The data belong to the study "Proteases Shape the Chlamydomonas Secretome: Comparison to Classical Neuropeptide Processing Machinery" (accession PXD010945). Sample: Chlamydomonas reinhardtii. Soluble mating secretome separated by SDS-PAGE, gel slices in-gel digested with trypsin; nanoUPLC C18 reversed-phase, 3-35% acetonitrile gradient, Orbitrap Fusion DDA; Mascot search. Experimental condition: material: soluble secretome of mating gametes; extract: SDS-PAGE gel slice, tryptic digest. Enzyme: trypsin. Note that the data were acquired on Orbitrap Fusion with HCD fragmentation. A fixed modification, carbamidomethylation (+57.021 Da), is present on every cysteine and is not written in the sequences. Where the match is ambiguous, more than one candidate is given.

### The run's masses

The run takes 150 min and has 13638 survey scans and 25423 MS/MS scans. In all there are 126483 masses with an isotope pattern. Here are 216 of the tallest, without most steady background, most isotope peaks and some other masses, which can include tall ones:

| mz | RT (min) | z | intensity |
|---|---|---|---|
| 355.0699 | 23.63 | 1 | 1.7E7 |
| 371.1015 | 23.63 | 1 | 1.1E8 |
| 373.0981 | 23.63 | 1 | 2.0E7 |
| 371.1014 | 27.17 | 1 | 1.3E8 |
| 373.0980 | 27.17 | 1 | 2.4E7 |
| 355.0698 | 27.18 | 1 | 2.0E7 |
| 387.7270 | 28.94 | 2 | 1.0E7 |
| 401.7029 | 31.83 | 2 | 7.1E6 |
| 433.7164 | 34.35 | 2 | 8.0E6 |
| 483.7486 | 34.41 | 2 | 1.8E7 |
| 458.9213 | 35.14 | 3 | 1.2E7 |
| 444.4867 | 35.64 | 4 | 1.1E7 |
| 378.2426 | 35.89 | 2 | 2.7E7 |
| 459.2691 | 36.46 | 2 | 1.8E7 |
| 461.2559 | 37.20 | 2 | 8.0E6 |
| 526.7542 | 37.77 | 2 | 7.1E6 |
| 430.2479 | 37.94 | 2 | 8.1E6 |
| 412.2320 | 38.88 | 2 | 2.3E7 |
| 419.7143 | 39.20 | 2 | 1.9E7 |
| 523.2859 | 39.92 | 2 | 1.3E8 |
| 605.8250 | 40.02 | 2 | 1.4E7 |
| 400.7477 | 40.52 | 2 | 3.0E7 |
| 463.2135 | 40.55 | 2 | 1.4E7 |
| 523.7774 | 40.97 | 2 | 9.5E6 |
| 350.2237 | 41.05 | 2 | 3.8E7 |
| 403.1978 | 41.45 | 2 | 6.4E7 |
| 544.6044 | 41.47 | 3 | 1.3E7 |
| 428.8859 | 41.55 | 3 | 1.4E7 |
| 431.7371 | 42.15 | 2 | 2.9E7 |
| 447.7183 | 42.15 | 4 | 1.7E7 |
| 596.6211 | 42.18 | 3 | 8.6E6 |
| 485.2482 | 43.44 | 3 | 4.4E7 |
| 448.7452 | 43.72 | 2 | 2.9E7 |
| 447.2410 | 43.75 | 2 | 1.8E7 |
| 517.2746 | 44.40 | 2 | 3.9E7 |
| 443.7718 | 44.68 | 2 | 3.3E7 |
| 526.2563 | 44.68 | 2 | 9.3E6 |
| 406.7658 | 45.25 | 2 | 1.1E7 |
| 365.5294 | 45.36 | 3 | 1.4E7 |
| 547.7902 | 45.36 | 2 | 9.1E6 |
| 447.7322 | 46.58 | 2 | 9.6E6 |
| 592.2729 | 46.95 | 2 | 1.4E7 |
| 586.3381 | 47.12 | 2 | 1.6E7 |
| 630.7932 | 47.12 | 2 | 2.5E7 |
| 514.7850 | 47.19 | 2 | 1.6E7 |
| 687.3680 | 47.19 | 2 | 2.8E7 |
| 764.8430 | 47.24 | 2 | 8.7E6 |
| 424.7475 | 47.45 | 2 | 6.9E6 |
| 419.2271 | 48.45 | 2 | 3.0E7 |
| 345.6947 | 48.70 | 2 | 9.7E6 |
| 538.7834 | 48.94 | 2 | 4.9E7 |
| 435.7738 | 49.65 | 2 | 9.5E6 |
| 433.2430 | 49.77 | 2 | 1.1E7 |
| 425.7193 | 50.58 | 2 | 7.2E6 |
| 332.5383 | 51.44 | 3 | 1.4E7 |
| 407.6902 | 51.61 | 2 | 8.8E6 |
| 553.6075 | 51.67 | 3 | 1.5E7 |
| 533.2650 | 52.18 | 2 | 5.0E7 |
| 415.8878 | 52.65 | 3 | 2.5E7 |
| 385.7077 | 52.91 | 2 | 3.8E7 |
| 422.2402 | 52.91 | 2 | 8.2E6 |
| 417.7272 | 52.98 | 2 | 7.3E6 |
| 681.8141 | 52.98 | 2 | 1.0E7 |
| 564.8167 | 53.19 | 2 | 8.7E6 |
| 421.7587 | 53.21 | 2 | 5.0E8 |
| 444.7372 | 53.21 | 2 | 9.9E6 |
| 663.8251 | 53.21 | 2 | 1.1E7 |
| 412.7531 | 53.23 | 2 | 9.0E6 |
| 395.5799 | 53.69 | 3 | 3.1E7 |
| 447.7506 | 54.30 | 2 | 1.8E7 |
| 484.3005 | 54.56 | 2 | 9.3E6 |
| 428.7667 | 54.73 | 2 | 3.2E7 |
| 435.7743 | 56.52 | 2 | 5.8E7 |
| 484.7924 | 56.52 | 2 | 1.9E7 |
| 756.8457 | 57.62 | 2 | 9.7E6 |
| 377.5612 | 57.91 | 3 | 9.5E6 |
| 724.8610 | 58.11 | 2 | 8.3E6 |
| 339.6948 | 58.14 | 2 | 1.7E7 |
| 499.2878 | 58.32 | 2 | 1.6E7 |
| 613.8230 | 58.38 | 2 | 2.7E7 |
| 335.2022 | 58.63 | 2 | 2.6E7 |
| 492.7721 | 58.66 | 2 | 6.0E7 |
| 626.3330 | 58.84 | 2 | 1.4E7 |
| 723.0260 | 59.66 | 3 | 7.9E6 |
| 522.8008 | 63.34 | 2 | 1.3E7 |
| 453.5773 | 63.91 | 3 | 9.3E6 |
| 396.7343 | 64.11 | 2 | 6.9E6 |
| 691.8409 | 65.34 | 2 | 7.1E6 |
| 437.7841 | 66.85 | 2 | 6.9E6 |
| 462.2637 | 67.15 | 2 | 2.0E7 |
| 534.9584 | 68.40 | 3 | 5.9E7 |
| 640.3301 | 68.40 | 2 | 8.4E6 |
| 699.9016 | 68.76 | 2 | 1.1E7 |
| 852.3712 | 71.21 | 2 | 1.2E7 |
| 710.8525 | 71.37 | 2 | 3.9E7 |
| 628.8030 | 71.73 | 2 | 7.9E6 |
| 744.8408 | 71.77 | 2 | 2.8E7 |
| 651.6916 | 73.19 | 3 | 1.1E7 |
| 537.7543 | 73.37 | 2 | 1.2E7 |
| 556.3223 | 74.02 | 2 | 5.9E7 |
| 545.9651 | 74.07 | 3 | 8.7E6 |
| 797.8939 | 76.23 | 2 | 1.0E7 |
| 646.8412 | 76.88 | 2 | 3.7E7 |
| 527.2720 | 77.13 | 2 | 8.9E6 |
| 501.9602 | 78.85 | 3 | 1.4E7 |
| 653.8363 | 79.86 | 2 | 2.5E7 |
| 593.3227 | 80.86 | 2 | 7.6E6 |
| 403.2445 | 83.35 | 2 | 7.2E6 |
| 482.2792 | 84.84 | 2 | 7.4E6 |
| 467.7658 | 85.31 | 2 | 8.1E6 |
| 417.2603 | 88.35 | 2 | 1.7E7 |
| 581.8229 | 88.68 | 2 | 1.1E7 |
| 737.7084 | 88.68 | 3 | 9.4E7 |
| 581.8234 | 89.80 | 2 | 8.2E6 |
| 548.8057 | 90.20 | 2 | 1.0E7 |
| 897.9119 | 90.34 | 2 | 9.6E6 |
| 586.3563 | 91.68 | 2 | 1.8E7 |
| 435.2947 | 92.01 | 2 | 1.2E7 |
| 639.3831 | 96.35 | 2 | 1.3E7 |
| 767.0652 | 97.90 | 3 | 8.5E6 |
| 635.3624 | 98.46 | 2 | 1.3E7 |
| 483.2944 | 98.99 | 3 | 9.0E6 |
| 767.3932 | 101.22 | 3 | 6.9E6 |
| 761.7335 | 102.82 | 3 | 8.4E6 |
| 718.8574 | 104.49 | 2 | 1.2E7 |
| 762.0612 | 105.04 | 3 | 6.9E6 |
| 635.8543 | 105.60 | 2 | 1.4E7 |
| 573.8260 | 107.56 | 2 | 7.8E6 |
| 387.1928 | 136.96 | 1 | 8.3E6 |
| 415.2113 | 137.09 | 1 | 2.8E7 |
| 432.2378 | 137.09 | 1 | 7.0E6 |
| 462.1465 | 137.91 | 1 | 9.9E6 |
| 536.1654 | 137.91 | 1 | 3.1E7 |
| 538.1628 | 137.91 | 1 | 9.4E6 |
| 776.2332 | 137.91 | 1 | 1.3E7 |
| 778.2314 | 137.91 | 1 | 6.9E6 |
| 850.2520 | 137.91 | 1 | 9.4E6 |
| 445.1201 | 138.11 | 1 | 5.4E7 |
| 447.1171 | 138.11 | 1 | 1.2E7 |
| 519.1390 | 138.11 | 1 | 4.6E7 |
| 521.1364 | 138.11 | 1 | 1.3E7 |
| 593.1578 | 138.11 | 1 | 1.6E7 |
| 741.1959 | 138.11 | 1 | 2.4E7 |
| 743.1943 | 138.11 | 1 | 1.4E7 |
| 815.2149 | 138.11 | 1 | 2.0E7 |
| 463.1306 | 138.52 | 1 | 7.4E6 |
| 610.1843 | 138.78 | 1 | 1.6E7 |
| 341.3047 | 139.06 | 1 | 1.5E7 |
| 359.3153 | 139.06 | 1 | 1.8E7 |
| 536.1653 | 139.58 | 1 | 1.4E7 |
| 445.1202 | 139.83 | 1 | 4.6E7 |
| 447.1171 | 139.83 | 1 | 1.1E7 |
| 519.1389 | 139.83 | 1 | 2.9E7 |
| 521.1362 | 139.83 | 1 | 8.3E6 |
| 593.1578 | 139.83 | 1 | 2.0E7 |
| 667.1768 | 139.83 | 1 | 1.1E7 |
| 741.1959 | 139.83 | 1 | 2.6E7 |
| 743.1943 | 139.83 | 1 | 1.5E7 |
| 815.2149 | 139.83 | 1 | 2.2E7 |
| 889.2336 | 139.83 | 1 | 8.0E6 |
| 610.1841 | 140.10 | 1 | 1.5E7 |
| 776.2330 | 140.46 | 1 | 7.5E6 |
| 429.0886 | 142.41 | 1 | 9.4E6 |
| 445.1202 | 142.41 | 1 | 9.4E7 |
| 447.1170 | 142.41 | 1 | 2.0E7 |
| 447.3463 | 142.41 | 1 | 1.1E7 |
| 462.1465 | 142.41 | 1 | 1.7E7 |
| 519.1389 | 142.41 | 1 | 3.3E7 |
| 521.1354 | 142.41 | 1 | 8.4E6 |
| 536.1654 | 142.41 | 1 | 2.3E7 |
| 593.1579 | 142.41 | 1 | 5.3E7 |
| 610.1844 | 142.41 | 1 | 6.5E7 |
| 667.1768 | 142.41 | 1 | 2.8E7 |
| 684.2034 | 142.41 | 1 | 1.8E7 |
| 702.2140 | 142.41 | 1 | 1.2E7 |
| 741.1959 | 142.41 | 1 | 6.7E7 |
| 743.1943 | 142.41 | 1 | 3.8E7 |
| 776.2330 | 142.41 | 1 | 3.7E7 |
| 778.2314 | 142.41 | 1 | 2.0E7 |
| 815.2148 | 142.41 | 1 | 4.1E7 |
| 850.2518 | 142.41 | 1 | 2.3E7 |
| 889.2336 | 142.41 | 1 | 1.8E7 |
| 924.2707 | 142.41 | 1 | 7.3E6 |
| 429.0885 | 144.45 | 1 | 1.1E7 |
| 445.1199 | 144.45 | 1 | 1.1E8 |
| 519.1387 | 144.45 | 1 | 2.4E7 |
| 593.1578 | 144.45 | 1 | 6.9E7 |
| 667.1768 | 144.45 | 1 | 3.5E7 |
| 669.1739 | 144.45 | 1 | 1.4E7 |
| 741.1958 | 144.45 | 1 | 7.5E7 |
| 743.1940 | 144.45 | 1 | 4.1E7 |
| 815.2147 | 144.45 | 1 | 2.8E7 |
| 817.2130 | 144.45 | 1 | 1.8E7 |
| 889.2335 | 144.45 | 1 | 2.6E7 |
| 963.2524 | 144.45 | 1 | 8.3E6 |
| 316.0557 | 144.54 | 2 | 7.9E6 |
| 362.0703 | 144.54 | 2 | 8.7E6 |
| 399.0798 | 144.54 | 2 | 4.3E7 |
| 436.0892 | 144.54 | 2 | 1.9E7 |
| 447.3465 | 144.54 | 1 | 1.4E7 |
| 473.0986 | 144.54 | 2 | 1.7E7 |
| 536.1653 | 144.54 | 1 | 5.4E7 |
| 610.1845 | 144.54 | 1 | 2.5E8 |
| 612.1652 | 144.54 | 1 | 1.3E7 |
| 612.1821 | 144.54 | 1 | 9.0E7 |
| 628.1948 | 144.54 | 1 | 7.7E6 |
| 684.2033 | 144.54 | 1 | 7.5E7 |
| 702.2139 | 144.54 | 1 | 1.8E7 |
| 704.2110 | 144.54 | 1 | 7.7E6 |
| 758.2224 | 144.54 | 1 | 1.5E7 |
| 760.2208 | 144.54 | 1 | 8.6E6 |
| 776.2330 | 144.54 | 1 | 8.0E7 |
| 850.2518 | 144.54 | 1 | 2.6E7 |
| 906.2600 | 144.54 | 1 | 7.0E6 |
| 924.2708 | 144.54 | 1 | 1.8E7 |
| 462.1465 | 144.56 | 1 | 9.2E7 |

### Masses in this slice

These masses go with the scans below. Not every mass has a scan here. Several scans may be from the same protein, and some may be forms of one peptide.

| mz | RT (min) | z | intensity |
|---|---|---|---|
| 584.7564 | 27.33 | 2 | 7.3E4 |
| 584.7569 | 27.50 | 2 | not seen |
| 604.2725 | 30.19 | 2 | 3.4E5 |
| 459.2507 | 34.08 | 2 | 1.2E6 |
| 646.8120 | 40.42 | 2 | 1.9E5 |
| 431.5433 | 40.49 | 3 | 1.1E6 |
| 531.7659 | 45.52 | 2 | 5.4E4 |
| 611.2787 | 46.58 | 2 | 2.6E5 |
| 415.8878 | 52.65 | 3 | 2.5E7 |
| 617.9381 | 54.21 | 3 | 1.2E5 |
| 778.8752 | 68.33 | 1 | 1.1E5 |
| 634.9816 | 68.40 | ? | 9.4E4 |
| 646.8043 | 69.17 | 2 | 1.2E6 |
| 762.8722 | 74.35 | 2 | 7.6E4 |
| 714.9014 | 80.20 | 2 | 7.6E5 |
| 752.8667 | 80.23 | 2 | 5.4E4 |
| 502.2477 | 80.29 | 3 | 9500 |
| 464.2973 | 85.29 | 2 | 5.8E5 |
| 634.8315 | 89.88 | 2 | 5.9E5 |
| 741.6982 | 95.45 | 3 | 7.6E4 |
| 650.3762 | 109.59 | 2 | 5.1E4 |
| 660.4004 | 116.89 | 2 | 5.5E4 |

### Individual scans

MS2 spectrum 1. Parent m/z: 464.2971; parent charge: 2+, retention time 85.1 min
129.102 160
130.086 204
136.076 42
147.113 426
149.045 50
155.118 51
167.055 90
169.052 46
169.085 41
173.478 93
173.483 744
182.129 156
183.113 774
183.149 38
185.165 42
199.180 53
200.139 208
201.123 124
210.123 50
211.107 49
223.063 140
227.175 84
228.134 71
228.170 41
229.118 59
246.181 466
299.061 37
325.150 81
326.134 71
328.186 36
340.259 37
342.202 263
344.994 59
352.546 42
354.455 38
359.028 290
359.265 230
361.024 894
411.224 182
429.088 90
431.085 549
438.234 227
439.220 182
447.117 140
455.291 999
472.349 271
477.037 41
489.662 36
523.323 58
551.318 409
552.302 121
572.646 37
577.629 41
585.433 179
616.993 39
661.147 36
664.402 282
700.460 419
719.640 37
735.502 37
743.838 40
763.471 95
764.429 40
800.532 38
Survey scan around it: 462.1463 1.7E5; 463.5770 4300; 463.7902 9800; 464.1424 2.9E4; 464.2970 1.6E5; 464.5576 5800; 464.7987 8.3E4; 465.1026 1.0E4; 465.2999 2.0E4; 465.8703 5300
Marked peaks: y1 +K at 147.113, y2 +V at 246.181, y3 +L at 359.265, y4 +L at 472.349, y5 +L at 585.433, y6 +D at 700.460, b2 +QV at 228.134, y1-H2O at 129.102, y1-NH3 at 130.086, y2-H2O at 228.170, b2-H2O at 210.123, b2-NH3 at 211.107, b3-H2O at 325.150, b3-NH3 at 326.134, b4-H2O at 438.234, b4-NH3 at 439.220, b5-H2O at 551.318, b5-NH3 at 552.302, b6-H2O at 664.402, b7-H2O at 763.471, a2 at 200.139, precursor-H2O++ at 455.291, int(LL-CO) at 199.180, int(DL-CO) at 201.123, int(LL) at 227.175, int(DL) at 229.118, int(VDL) at 328.186, int(LLL) at 340.259, int(DLL) at 342.202
Candidate peptides:
1. QVDLLLVK | 0.99
Protein: Uncharacterized protein (CHLRE_17g734500v5, A8IW47)

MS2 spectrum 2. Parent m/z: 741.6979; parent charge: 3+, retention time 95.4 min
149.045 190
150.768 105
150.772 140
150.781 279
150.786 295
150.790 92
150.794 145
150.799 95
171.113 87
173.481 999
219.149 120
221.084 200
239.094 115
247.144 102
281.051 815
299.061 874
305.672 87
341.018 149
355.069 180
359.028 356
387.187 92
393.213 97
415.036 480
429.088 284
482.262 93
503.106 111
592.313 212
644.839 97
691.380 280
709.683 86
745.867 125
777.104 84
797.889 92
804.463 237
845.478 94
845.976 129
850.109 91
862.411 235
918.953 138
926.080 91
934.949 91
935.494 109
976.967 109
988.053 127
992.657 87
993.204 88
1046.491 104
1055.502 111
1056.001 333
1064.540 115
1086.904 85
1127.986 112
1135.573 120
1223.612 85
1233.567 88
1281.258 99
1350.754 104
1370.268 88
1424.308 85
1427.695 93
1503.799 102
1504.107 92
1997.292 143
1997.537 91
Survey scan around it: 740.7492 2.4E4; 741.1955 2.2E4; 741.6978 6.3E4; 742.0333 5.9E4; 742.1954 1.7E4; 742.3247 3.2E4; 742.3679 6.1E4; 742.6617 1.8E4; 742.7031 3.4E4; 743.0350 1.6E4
Marked peaks: y5 at 592.313, y6 +V at 691.380, y7 +L at 804.463, y13++ at 797.889, y14++ +E at 862.411, y15++ +I at 918.953, y18++ +GTD at 1055.502, b2 +IG at 171.113, b4 +TD at 387.187, y18-H2O++ at 1046.491, b5-H2O at 482.262
Candidate peptides:
1. IGTDIEDNKCSWLVCTALK | 0.90
Protein: Uncharacterized protein (CHLRE_03g207700v5, A8IX41)

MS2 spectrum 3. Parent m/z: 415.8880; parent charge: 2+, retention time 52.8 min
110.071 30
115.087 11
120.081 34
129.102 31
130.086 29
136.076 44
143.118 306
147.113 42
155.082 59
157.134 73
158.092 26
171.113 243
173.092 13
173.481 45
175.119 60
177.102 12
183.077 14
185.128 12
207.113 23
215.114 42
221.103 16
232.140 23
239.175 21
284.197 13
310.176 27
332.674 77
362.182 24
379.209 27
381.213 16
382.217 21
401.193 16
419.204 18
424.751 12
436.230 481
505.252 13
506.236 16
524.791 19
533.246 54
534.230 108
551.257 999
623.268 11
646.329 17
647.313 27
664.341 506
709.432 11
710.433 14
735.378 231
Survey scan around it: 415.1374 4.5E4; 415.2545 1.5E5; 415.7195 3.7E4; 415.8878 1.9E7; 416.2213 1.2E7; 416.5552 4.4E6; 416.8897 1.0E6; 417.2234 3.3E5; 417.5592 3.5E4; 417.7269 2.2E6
Marked peaks: nothing assigned
Candidate peptides: unidentified

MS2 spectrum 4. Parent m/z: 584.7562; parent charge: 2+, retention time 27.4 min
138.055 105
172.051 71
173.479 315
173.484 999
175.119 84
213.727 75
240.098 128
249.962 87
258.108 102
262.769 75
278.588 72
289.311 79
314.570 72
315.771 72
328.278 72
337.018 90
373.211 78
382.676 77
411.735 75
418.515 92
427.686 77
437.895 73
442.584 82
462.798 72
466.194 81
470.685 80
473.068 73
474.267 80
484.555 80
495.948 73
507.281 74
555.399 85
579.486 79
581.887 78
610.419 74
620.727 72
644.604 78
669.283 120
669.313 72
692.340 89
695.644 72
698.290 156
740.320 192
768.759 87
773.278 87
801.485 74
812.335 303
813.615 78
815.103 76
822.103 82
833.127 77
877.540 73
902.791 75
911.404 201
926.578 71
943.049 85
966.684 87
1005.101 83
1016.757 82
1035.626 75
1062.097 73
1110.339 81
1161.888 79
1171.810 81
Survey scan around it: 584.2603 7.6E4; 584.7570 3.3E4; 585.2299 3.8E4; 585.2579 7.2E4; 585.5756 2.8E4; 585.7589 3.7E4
Marked peaks: y1 +R at 175.119, y5 at 698.290, y6 +N at 812.335, y7 +V at 911.404, b2 +EQ at 258.108, b2-H2O at 240.098
Candidate peptides:
1. EQVNECAYR | 0.90
Protein: SAM-dependent MTase RsmB/NOP-type domain-containing protein (CHLRE_03g179860v5, A0A2K3DXQ0)

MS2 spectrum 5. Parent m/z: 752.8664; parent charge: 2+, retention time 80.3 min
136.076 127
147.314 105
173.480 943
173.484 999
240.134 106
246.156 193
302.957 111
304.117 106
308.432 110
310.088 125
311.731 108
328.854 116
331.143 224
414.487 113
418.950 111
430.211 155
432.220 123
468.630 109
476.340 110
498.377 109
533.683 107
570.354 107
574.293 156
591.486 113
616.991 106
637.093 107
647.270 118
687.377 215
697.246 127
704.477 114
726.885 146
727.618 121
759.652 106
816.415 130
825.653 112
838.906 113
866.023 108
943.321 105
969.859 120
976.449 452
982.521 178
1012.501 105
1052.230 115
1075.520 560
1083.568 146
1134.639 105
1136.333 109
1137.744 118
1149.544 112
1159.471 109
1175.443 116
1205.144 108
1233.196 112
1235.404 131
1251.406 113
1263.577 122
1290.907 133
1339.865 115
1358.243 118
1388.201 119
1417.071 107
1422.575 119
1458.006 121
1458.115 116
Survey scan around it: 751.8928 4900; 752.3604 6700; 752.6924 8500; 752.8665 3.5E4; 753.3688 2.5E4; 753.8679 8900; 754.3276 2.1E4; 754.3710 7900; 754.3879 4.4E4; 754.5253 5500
Marked peaks: y2 +AR at 246.156, y4 +AD at 432.220, y6 +AA at 574.293, y7 +L at 687.377, y8 +E at 816.415, y9 +C at 976.449, y10 +V at 1075.520, b3 +LGC at 331.143, b4 +V at 430.211
Candidate peptides:
1. LGCVVCELAAADAR | 0.99
Protein: SAM-dependent MTase RsmB/NOP-type domain-containing protein (CHLRE_03g179860v5, A0A2K3DXQ0)

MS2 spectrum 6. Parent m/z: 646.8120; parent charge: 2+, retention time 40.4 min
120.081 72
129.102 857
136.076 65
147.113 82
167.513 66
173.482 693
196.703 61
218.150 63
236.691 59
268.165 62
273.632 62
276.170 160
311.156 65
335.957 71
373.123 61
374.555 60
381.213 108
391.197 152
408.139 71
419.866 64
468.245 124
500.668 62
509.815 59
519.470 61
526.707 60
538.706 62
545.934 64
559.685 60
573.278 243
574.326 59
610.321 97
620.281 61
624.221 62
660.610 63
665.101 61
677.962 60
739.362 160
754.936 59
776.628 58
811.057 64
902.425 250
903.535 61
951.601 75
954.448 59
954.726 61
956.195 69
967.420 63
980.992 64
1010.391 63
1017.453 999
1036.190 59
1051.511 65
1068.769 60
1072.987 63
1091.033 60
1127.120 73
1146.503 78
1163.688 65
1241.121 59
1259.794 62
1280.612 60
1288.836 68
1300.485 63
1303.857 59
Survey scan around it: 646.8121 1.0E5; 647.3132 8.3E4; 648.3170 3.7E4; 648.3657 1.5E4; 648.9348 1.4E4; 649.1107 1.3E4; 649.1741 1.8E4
Marked peaks: y1 +K at 147.113, y2 +A at 218.150, y3 +Y at 381.213, y4 +S at 468.245, y6 +AA at 610.321, y7 +E at 739.362, y8 +Y at 902.425, y9 +D at 1017.453, y10++ +K at 573.278, b2 +FK at 276.170, b3 +D at 391.197, b10 at 1146.503, y1-H2O at 129.102, int(DYE) at 408.139, imm F at 120.081, imm Y at 136.076
Candidate peptides:
1. FKDYEAASYAK | 0.99
Protein: Uncharacterized protein (CHLRE_03g207700v5, A8IX41)

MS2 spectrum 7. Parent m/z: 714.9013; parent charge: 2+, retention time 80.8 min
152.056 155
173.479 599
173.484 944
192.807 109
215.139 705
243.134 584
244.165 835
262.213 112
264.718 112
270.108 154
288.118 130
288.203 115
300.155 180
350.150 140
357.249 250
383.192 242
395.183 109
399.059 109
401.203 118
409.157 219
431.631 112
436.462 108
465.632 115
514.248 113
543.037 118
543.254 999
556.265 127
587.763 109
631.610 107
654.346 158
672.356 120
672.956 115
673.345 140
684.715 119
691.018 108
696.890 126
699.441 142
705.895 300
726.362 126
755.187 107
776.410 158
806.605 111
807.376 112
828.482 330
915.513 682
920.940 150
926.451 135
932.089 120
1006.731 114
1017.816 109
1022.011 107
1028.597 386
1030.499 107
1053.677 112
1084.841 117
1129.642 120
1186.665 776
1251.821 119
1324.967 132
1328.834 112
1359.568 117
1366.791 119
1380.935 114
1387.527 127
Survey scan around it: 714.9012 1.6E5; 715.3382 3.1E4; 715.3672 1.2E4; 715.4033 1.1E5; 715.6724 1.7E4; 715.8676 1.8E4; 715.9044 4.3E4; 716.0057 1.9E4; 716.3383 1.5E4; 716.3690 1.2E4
Marked peaks: y2 +PK at 244.165, y3 +L at 357.249, y6 +QTL at 699.441, y7 +E at 828.482, y8 +S at 915.513, y9 +I at 1028.597, y10 +T at 1129.642, y11 +G at 1186.665, b2 +LE at 243.134, b3 +G at 300.155, b4 +T at 401.203, b4-H2O at 383.192, a2 at 215.139, precursor-H2O++ at 705.895, int(EGT-H2O) at 270.108, int(EGT) at 288.118
Candidate peptides:
1. LEGTISEQTLLPK | 0.99
Protein: Uncharacterized protein (CHLRE_03g207700v5, A8IX41)

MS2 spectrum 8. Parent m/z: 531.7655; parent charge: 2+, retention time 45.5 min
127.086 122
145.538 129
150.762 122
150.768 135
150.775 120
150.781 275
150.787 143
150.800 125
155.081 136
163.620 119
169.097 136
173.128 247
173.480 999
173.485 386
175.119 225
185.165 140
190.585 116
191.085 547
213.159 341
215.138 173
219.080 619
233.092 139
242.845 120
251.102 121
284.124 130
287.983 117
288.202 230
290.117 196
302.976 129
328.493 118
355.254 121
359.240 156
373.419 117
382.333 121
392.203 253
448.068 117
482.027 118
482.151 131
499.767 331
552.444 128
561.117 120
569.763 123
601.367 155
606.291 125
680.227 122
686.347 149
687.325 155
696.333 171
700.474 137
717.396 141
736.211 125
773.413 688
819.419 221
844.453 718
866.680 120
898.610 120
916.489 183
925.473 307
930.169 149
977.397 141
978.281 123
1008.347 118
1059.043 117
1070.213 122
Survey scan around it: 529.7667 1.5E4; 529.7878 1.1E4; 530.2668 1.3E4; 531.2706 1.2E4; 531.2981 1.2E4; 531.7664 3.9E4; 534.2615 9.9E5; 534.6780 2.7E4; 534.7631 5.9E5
Marked peaks: y1 +R at 175.119, y3 +LA at 359.240, y5 +EI at 601.367, y7 +GD at 773.413, y8 +A at 844.453, b2 +M[Oxidation]A at 219.080, b3 +A at 290.117, b2-CH4SO at 155.081, a2 at 191.085, precursor-CH4SO++ at 499.767
Candidate peptides:
1. M[Oxidation]AAGDEILAR | 0.98
Protein: Fumarylacetoacetase-like C-terminal domain-containing protein (CHLRE_12g549450v5, A0A2K3D692)

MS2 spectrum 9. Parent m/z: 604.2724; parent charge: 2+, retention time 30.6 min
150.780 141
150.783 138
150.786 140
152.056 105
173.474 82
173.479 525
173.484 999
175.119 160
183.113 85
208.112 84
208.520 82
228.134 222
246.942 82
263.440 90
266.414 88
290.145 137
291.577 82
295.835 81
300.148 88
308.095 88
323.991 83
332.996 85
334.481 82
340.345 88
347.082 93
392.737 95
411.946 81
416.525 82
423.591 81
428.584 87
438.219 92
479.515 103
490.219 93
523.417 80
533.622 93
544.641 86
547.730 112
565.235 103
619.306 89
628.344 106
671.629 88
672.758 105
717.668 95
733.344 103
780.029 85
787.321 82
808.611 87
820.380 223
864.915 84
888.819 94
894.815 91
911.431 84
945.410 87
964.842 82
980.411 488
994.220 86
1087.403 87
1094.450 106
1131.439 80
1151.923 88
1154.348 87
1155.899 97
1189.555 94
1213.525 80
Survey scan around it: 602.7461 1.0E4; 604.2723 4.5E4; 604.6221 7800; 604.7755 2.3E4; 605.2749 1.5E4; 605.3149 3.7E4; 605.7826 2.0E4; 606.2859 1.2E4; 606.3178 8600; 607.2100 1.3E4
Marked peaks: y1 +R at 175.119, y2 +D at 290.145, y5 +TLD at 619.306, y6 +N at 733.344, y7 +S at 820.380, y8 +C at 980.411, y9 +N at 1094.450, y9++ at 547.730, b2 +IN at 228.134
Candidate peptides:
1. INCSNTLDDR | 0.99
Protein: Uncharacterized protein (CHLRE_17g734500v5, A8IW47)

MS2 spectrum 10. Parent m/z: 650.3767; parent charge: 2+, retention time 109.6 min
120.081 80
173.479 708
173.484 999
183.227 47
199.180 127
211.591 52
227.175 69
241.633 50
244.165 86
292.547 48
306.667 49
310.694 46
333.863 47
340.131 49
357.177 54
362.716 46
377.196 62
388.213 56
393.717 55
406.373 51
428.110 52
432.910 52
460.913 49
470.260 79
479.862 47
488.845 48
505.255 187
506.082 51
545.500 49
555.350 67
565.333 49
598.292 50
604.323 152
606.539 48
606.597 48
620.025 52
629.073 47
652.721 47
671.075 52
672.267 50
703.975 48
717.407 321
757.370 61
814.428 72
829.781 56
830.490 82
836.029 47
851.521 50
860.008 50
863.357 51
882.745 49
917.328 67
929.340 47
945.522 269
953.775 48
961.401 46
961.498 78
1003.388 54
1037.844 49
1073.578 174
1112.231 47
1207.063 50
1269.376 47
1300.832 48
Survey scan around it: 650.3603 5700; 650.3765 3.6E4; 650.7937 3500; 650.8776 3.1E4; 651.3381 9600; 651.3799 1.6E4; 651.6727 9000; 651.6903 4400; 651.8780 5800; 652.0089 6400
Marked peaks: y3 +AMR at 377.196, y4 +Q at 505.255, y5 +V at 604.323, y6 +L at 717.407, y7 +L at 830.490, y8 +D at 945.522, y9 +Q at 1073.578, b2 +LL at 227.175, b4 +QD at 470.260, b5-H2O at 565.333, a2 at 199.180, int(LQD) at 357.177
Candidate peptides:
1. LLQDLLVQAMR | 0.99
Protein: Uncharacterized protein (CHLRE_17g734500v5, A8IW47)

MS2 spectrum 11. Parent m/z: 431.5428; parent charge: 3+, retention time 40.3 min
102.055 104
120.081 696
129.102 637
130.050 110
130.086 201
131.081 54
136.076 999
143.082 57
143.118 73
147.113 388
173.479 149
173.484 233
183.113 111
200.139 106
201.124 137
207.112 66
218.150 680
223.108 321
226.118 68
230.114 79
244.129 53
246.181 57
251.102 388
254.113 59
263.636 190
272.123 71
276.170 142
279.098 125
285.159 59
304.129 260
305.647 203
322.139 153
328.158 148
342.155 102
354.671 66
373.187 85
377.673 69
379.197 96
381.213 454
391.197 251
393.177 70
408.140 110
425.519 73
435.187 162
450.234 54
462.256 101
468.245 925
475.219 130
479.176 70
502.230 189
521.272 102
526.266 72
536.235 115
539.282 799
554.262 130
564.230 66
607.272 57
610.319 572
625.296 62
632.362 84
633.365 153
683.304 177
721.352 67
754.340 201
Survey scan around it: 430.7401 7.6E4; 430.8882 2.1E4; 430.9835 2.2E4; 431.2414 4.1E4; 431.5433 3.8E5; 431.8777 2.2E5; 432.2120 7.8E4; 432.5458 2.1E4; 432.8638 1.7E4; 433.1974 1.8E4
The same neutral mass as scan 6, in a different charge state and at about the same time. Recurring here: scan 6's b2, b3, y1, y2, y3, y4 and y6.
Marked peaks: y1 +K at 147.113, y2 +A at 218.150, y3 +Y at 381.213, y4 +S at 468.245, y5 +A at 539.282, y6 +A at 610.319, b2 +FK at 276.170, b3 +D at 391.197, b4 +Y at 554.262, b5 +E at 683.304, b5++ at 342.155, b6 +A at 754.340, b6++ at 377.673, y1-H2O at 129.102, y1-NH3 at 130.086, y2-H2O at 200.139, y2-NH3 at 201.124, y4-H2O at 450.234, y5-H2O at 521.272, y7-H2O at 721.352, b3-H2O at 373.187, a4 at 526.266, int(AA) at 143.082, int(SY-CO) at 223.108, int(AAS) at 230.114, int(KD) at 244.129, int(SY) at 251.102, int(EAA-H2O) at 254.113, int(EAA) at 272.123, int(DY) at 279.098, int(ASY-H2O) at 304.129, int(ASY) at 322.139, int(AASY) at 393.177, int(DYE) at 408.140, int(YEAA) at 435.187, int(DYEA) at 479.176, int(KDYE) at 536.235, imm E at 102.055, imm F at 120.081, imm Y at 136.076
Candidate peptides:
1. FKDYEAASYAK | 0.99
Protein: Uncharacterized protein (CHLRE_03g207700v5, A8IX41)

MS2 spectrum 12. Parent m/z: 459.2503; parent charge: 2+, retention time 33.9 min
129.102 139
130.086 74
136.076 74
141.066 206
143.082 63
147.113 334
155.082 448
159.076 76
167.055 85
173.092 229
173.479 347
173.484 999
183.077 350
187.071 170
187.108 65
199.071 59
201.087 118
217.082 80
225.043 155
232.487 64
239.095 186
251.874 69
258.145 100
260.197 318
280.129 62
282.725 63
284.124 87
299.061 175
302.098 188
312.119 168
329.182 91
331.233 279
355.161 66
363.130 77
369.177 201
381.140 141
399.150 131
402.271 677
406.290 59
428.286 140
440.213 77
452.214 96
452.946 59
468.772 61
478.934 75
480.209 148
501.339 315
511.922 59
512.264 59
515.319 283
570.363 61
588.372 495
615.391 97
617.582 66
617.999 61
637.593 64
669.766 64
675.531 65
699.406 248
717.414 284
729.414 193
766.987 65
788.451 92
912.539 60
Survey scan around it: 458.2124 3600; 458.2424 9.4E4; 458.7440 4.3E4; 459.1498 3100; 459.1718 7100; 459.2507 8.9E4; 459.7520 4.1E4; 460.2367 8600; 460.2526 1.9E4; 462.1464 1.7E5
Marked peaks: y1 +K at 147.113, y2 +I at 260.197, y3 +A at 331.233, y4 +A at 402.271, y5 +V at 501.339, y6 +S at 588.372, y7 +E at 717.414, y8 +A at 788.451, b2 +EA at 201.087, y1-H2O at 129.102, y1-NH3 at 130.086, y6-H2O at 570.363, y7-H2O at 699.406, b2-H2O at 183.077, b3-H2O at 312.119, b4-H2O at 399.150, a2 at 173.092, int(SVA) at 258.145, int(SVAA) at 329.182
Candidate peptides:
1. EAESVAAIK | 0.99
Protein: Uncharacterized protein (CHLRE_03g207700v5, A8IX41)
Probably co-isolated: ADDVSPALK [z=2] - b2 at 187.071, b3 at 302.098, y4 at 428.286, y5 at 515.319, y7 at 729.414

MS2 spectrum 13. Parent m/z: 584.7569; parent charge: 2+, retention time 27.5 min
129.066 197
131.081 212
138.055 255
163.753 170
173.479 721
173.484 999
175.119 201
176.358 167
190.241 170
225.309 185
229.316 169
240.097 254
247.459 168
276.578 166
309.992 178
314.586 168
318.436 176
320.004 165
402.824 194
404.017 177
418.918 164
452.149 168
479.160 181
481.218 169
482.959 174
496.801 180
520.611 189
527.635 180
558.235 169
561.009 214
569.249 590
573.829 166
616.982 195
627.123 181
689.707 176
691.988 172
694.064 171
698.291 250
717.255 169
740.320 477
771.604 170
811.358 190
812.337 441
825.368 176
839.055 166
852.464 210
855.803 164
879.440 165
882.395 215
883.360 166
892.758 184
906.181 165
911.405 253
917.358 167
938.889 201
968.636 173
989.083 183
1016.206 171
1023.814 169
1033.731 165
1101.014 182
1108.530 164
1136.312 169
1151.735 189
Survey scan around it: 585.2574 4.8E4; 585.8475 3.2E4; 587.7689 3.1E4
The same precursor as scan 4 and at about the same time. Shared peaks include that scan's y1, y5, y6 and y7.
Marked peaks: y1 +R at 175.119, y4 +CAY at 569.249, y5 +E at 698.291, y6 +N at 812.337, y7 +V at 911.405, b2-H2O at 240.097
Candidate peptides:
1. EQVNECAYR | 0.90
Protein: SAM-dependent MTase RsmB/NOP-type domain-containing protein (CHLRE_03g179860v5, A0A2K3DXQ0)

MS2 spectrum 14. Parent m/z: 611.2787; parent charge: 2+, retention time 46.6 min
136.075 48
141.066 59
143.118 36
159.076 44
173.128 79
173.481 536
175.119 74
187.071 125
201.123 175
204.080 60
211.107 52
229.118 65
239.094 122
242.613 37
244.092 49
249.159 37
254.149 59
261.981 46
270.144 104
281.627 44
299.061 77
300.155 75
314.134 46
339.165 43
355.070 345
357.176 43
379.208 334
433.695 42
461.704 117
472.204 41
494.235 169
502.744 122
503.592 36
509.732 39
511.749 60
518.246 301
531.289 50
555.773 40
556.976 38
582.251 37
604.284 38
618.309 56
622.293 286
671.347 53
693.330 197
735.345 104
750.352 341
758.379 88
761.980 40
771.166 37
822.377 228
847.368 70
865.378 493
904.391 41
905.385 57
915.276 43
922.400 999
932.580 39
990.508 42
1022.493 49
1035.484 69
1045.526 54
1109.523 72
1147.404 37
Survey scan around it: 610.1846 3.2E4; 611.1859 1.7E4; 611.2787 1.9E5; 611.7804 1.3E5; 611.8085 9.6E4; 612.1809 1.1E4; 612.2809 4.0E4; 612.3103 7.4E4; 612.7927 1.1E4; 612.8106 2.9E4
Marked peaks: nothing assigned
Candidate peptides: unknown
Some peaks fit a peptide that may have been co-isolated: ISSLSGM[Oxidation]ENLR [z=2] - y1 at 175.119, b2 at 201.123, y4 at 531.289, y6 at 735.345, y7 at 822.377, y9 at 1022.493, y10 at 1109.523

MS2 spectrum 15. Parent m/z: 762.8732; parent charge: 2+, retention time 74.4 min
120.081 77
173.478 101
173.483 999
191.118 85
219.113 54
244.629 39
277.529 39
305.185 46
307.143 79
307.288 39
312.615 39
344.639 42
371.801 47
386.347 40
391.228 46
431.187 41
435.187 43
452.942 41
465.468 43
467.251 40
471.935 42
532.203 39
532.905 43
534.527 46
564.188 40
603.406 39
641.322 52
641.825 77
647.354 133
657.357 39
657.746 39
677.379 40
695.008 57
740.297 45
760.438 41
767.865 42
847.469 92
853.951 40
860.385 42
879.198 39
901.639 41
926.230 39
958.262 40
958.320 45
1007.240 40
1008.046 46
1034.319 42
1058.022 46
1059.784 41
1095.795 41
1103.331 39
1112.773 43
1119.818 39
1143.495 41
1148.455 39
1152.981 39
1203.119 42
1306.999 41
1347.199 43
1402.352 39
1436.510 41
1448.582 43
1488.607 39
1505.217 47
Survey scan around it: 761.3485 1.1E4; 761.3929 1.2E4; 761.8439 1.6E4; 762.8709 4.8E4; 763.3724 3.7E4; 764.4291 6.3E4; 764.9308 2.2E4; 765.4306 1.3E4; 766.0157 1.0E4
Marked peaks: y2 +CK at 307.143, y6 at 647.354, y7 +I at 760.438, y8 +S at 847.469, b2 +FA at 219.113, b4 +TD at 435.187, b5-NH3 at 532.203, b8-H2O at 860.385, a2 at 191.118, imm F at 120.081
Candidate peptides:
1. FATDNESIGAVICK | 0.90
Protein: UspA domain-containing protein (CHLRE_12g542350v5, A8IXZ2)

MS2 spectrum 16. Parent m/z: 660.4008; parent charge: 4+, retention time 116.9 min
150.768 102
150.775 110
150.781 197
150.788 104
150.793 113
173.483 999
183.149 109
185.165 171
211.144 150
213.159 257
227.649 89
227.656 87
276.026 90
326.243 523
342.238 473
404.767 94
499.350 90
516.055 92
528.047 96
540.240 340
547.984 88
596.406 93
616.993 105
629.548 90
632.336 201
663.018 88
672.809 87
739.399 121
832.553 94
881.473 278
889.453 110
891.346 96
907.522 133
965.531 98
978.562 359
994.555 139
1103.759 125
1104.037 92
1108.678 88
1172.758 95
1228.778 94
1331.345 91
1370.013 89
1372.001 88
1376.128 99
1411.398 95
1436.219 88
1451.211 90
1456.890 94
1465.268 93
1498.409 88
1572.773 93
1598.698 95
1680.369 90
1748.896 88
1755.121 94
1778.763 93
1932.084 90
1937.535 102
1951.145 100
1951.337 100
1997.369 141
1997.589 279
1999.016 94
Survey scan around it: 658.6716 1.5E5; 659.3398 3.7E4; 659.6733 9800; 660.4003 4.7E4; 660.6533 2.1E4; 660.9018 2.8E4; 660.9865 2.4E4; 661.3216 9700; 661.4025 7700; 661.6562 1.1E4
Marked peaks: nothing assigned
Candidate peptides: none found

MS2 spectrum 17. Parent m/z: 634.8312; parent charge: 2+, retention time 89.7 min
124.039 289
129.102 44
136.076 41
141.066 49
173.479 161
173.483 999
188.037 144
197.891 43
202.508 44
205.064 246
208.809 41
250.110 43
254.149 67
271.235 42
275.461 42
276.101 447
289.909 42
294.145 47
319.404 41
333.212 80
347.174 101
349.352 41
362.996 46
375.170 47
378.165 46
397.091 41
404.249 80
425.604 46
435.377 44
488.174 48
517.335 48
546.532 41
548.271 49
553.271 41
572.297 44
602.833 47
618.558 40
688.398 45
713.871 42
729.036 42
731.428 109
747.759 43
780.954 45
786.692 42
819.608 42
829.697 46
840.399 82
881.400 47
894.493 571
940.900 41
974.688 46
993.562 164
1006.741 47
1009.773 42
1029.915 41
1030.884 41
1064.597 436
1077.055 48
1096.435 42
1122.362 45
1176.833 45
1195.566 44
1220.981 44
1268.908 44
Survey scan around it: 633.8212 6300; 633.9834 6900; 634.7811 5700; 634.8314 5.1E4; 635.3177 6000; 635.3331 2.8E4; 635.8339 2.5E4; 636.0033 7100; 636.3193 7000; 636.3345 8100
Marked peaks: y3 +SVK at 333.212, y4 +A at 404.249, y5 +L at 517.335, y7 +DV at 731.428, y8 +Y at 894.493, y9 +V at 993.562, y10 +A at 1064.597, b2 +GM[Oxidation] at 205.064, b3 +A at 276.101, b4 +V at 375.170, y1-H2O at 129.102, b2-CH4SO at 141.066, a4 at 347.174, precursor-CH4SO++ at 602.833, int(VYD) at 378.165, imm Y at 136.076
Candidate peptides:
1. GM[Oxidation]AVYDVLASVK | 0.99
Protein: Uncharacterized protein (CHLRE_03g207700v5, A8IX41)

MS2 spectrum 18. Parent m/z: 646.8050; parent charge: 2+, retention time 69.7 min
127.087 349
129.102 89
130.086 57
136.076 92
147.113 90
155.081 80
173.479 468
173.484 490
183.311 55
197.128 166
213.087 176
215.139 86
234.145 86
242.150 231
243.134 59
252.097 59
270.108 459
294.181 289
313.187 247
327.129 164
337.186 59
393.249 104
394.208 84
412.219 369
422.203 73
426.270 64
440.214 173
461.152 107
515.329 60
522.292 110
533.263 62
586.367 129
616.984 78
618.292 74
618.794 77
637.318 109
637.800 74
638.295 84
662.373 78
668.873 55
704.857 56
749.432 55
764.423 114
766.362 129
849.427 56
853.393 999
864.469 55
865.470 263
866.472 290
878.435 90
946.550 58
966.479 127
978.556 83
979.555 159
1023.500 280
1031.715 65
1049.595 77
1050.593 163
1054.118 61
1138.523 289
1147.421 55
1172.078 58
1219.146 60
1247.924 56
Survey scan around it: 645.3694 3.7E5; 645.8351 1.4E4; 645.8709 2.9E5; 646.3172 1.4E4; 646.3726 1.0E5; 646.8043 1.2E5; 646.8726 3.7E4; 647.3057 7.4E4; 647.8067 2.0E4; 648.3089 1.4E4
Marked peaks: y1 +K at 147.113, y2 +F at 294.181, y3 +V at 393.249, y4 +E at 522.292, y5 +D at 637.318, y6 +E at 766.362, y7 +S at 853.393, y8 +L at 966.479, y9 +G at 1023.500, y10 +D at 1138.523, y11++ +P at 618.292, b2 +GP at 155.081, b3 +D at 270.108, b4 +G at 327.129, b5 +L at 440.214, y1-H2O at 129.102, y1-NH3 at 130.086, b3-H2O at 252.097, b5-H2O at 422.203, a2 at 127.087, a5 at 412.219, precursor-H2O++ at 637.800, precursor-NH3++ at 638.295, int(PD) at 213.087, int(SEDE) at 461.152, y11++ M+1 at 618.794
Candidate peptides:
1. GPDGLSEDEVFK | 0.99
Protein: Uncharacterized protein (CHLRE_03g207700v5, A8IX41)
Probably co-isolated: AAVAITTTDLVSK [z=2] - y2 at 234.145, b3 at 242.150, b4 at 313.187, b5 at 426.270, y6 at 662.373, y8 at 864.469

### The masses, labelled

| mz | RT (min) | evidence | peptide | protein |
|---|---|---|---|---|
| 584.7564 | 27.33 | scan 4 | EQVNECAYR | SAM-dependent MTase RsmB/NOP-type domain-containing protein (A0A2K3DXQ0) |
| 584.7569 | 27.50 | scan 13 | EQVNECAYR | SAM-dependent MTase RsmB/NOP-type domain-containing protein (A0A2K3DXQ0) |
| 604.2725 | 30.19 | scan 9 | INCSNTLDDR | Uncharacterized protein (A8IW47) |
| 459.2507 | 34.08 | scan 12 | EAESVAAIK | Uncharacterized protein (A8IX41) |
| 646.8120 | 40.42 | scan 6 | FKDYEAASYAK | Uncharacterized protein (A8IX41) |
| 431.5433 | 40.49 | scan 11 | FKDYEAASYAK | Uncharacterized protein (A8IX41) |
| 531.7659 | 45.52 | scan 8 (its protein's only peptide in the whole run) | M[Oxidation]AAGDEILAR | Fumarylacetoacetase-like C-terminal domain-containing protein (A0A2K3D692) (rests on one peptide) |
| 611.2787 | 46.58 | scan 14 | unknown | - |
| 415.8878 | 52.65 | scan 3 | unknown | - |
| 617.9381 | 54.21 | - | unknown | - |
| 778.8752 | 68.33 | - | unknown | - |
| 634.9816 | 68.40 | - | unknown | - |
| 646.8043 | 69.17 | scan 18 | GPDGLSEDEVFK | Uncharacterized protein (A8IX41) |
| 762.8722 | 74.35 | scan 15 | FATDNESIGAVICK | UspA domain-containing protein (A8IXZ2) |
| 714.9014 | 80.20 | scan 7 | LEGTISEQTLLPK | Uncharacterized protein (A8IX41) |
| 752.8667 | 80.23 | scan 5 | LGCVVCELAAADAR | SAM-dependent MTase RsmB/NOP-type domain-containing protein (A0A2K3DXQ0) |
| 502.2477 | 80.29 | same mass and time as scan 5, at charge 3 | LGCVVCELAAADAR | SAM-dependent MTase RsmB/NOP-type domain-containing protein (A0A2K3DXQ0) |
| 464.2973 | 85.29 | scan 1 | QVDLLLVK | Uncharacterized protein (A8IW47) |
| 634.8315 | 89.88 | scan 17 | GM[Oxidation]AVYDVLASVK | Uncharacterized protein (A8IX41) |
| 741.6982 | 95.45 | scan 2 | IGTDIEDNKCSWLVCTALK | Uncharacterized protein (A8IX41) |
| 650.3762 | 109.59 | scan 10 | LLQDLLVQAMR | Uncharacterized protein (A8IW47) |
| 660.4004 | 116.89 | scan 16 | unknown | - |

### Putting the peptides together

- Scans 1, 9 and 10: 3 peptides of Uncharacterized protein (CHLRE_17g734500v5, A8IW47). These scans cover residues 113-123, 136-143 and 198-207 of its 232 residues.
- Scans 2, 6, 7, 11, 12, 17 and 18: 6 peptides of Uncharacterized protein (CHLRE_03g207700v5, A8IX41). These scans cover residues 69-92, 266-284, 302-310 and 322-345 of its 360 residues.
- Scans 4, 5 and 13: 2 peptides of SAM-dependent MTase RsmB/NOP-type domain-containing protein (CHLRE_03g179860v5, A0A2K3DXQ0). These scans cover residues 730-738 and 809-822 of its 918 residues.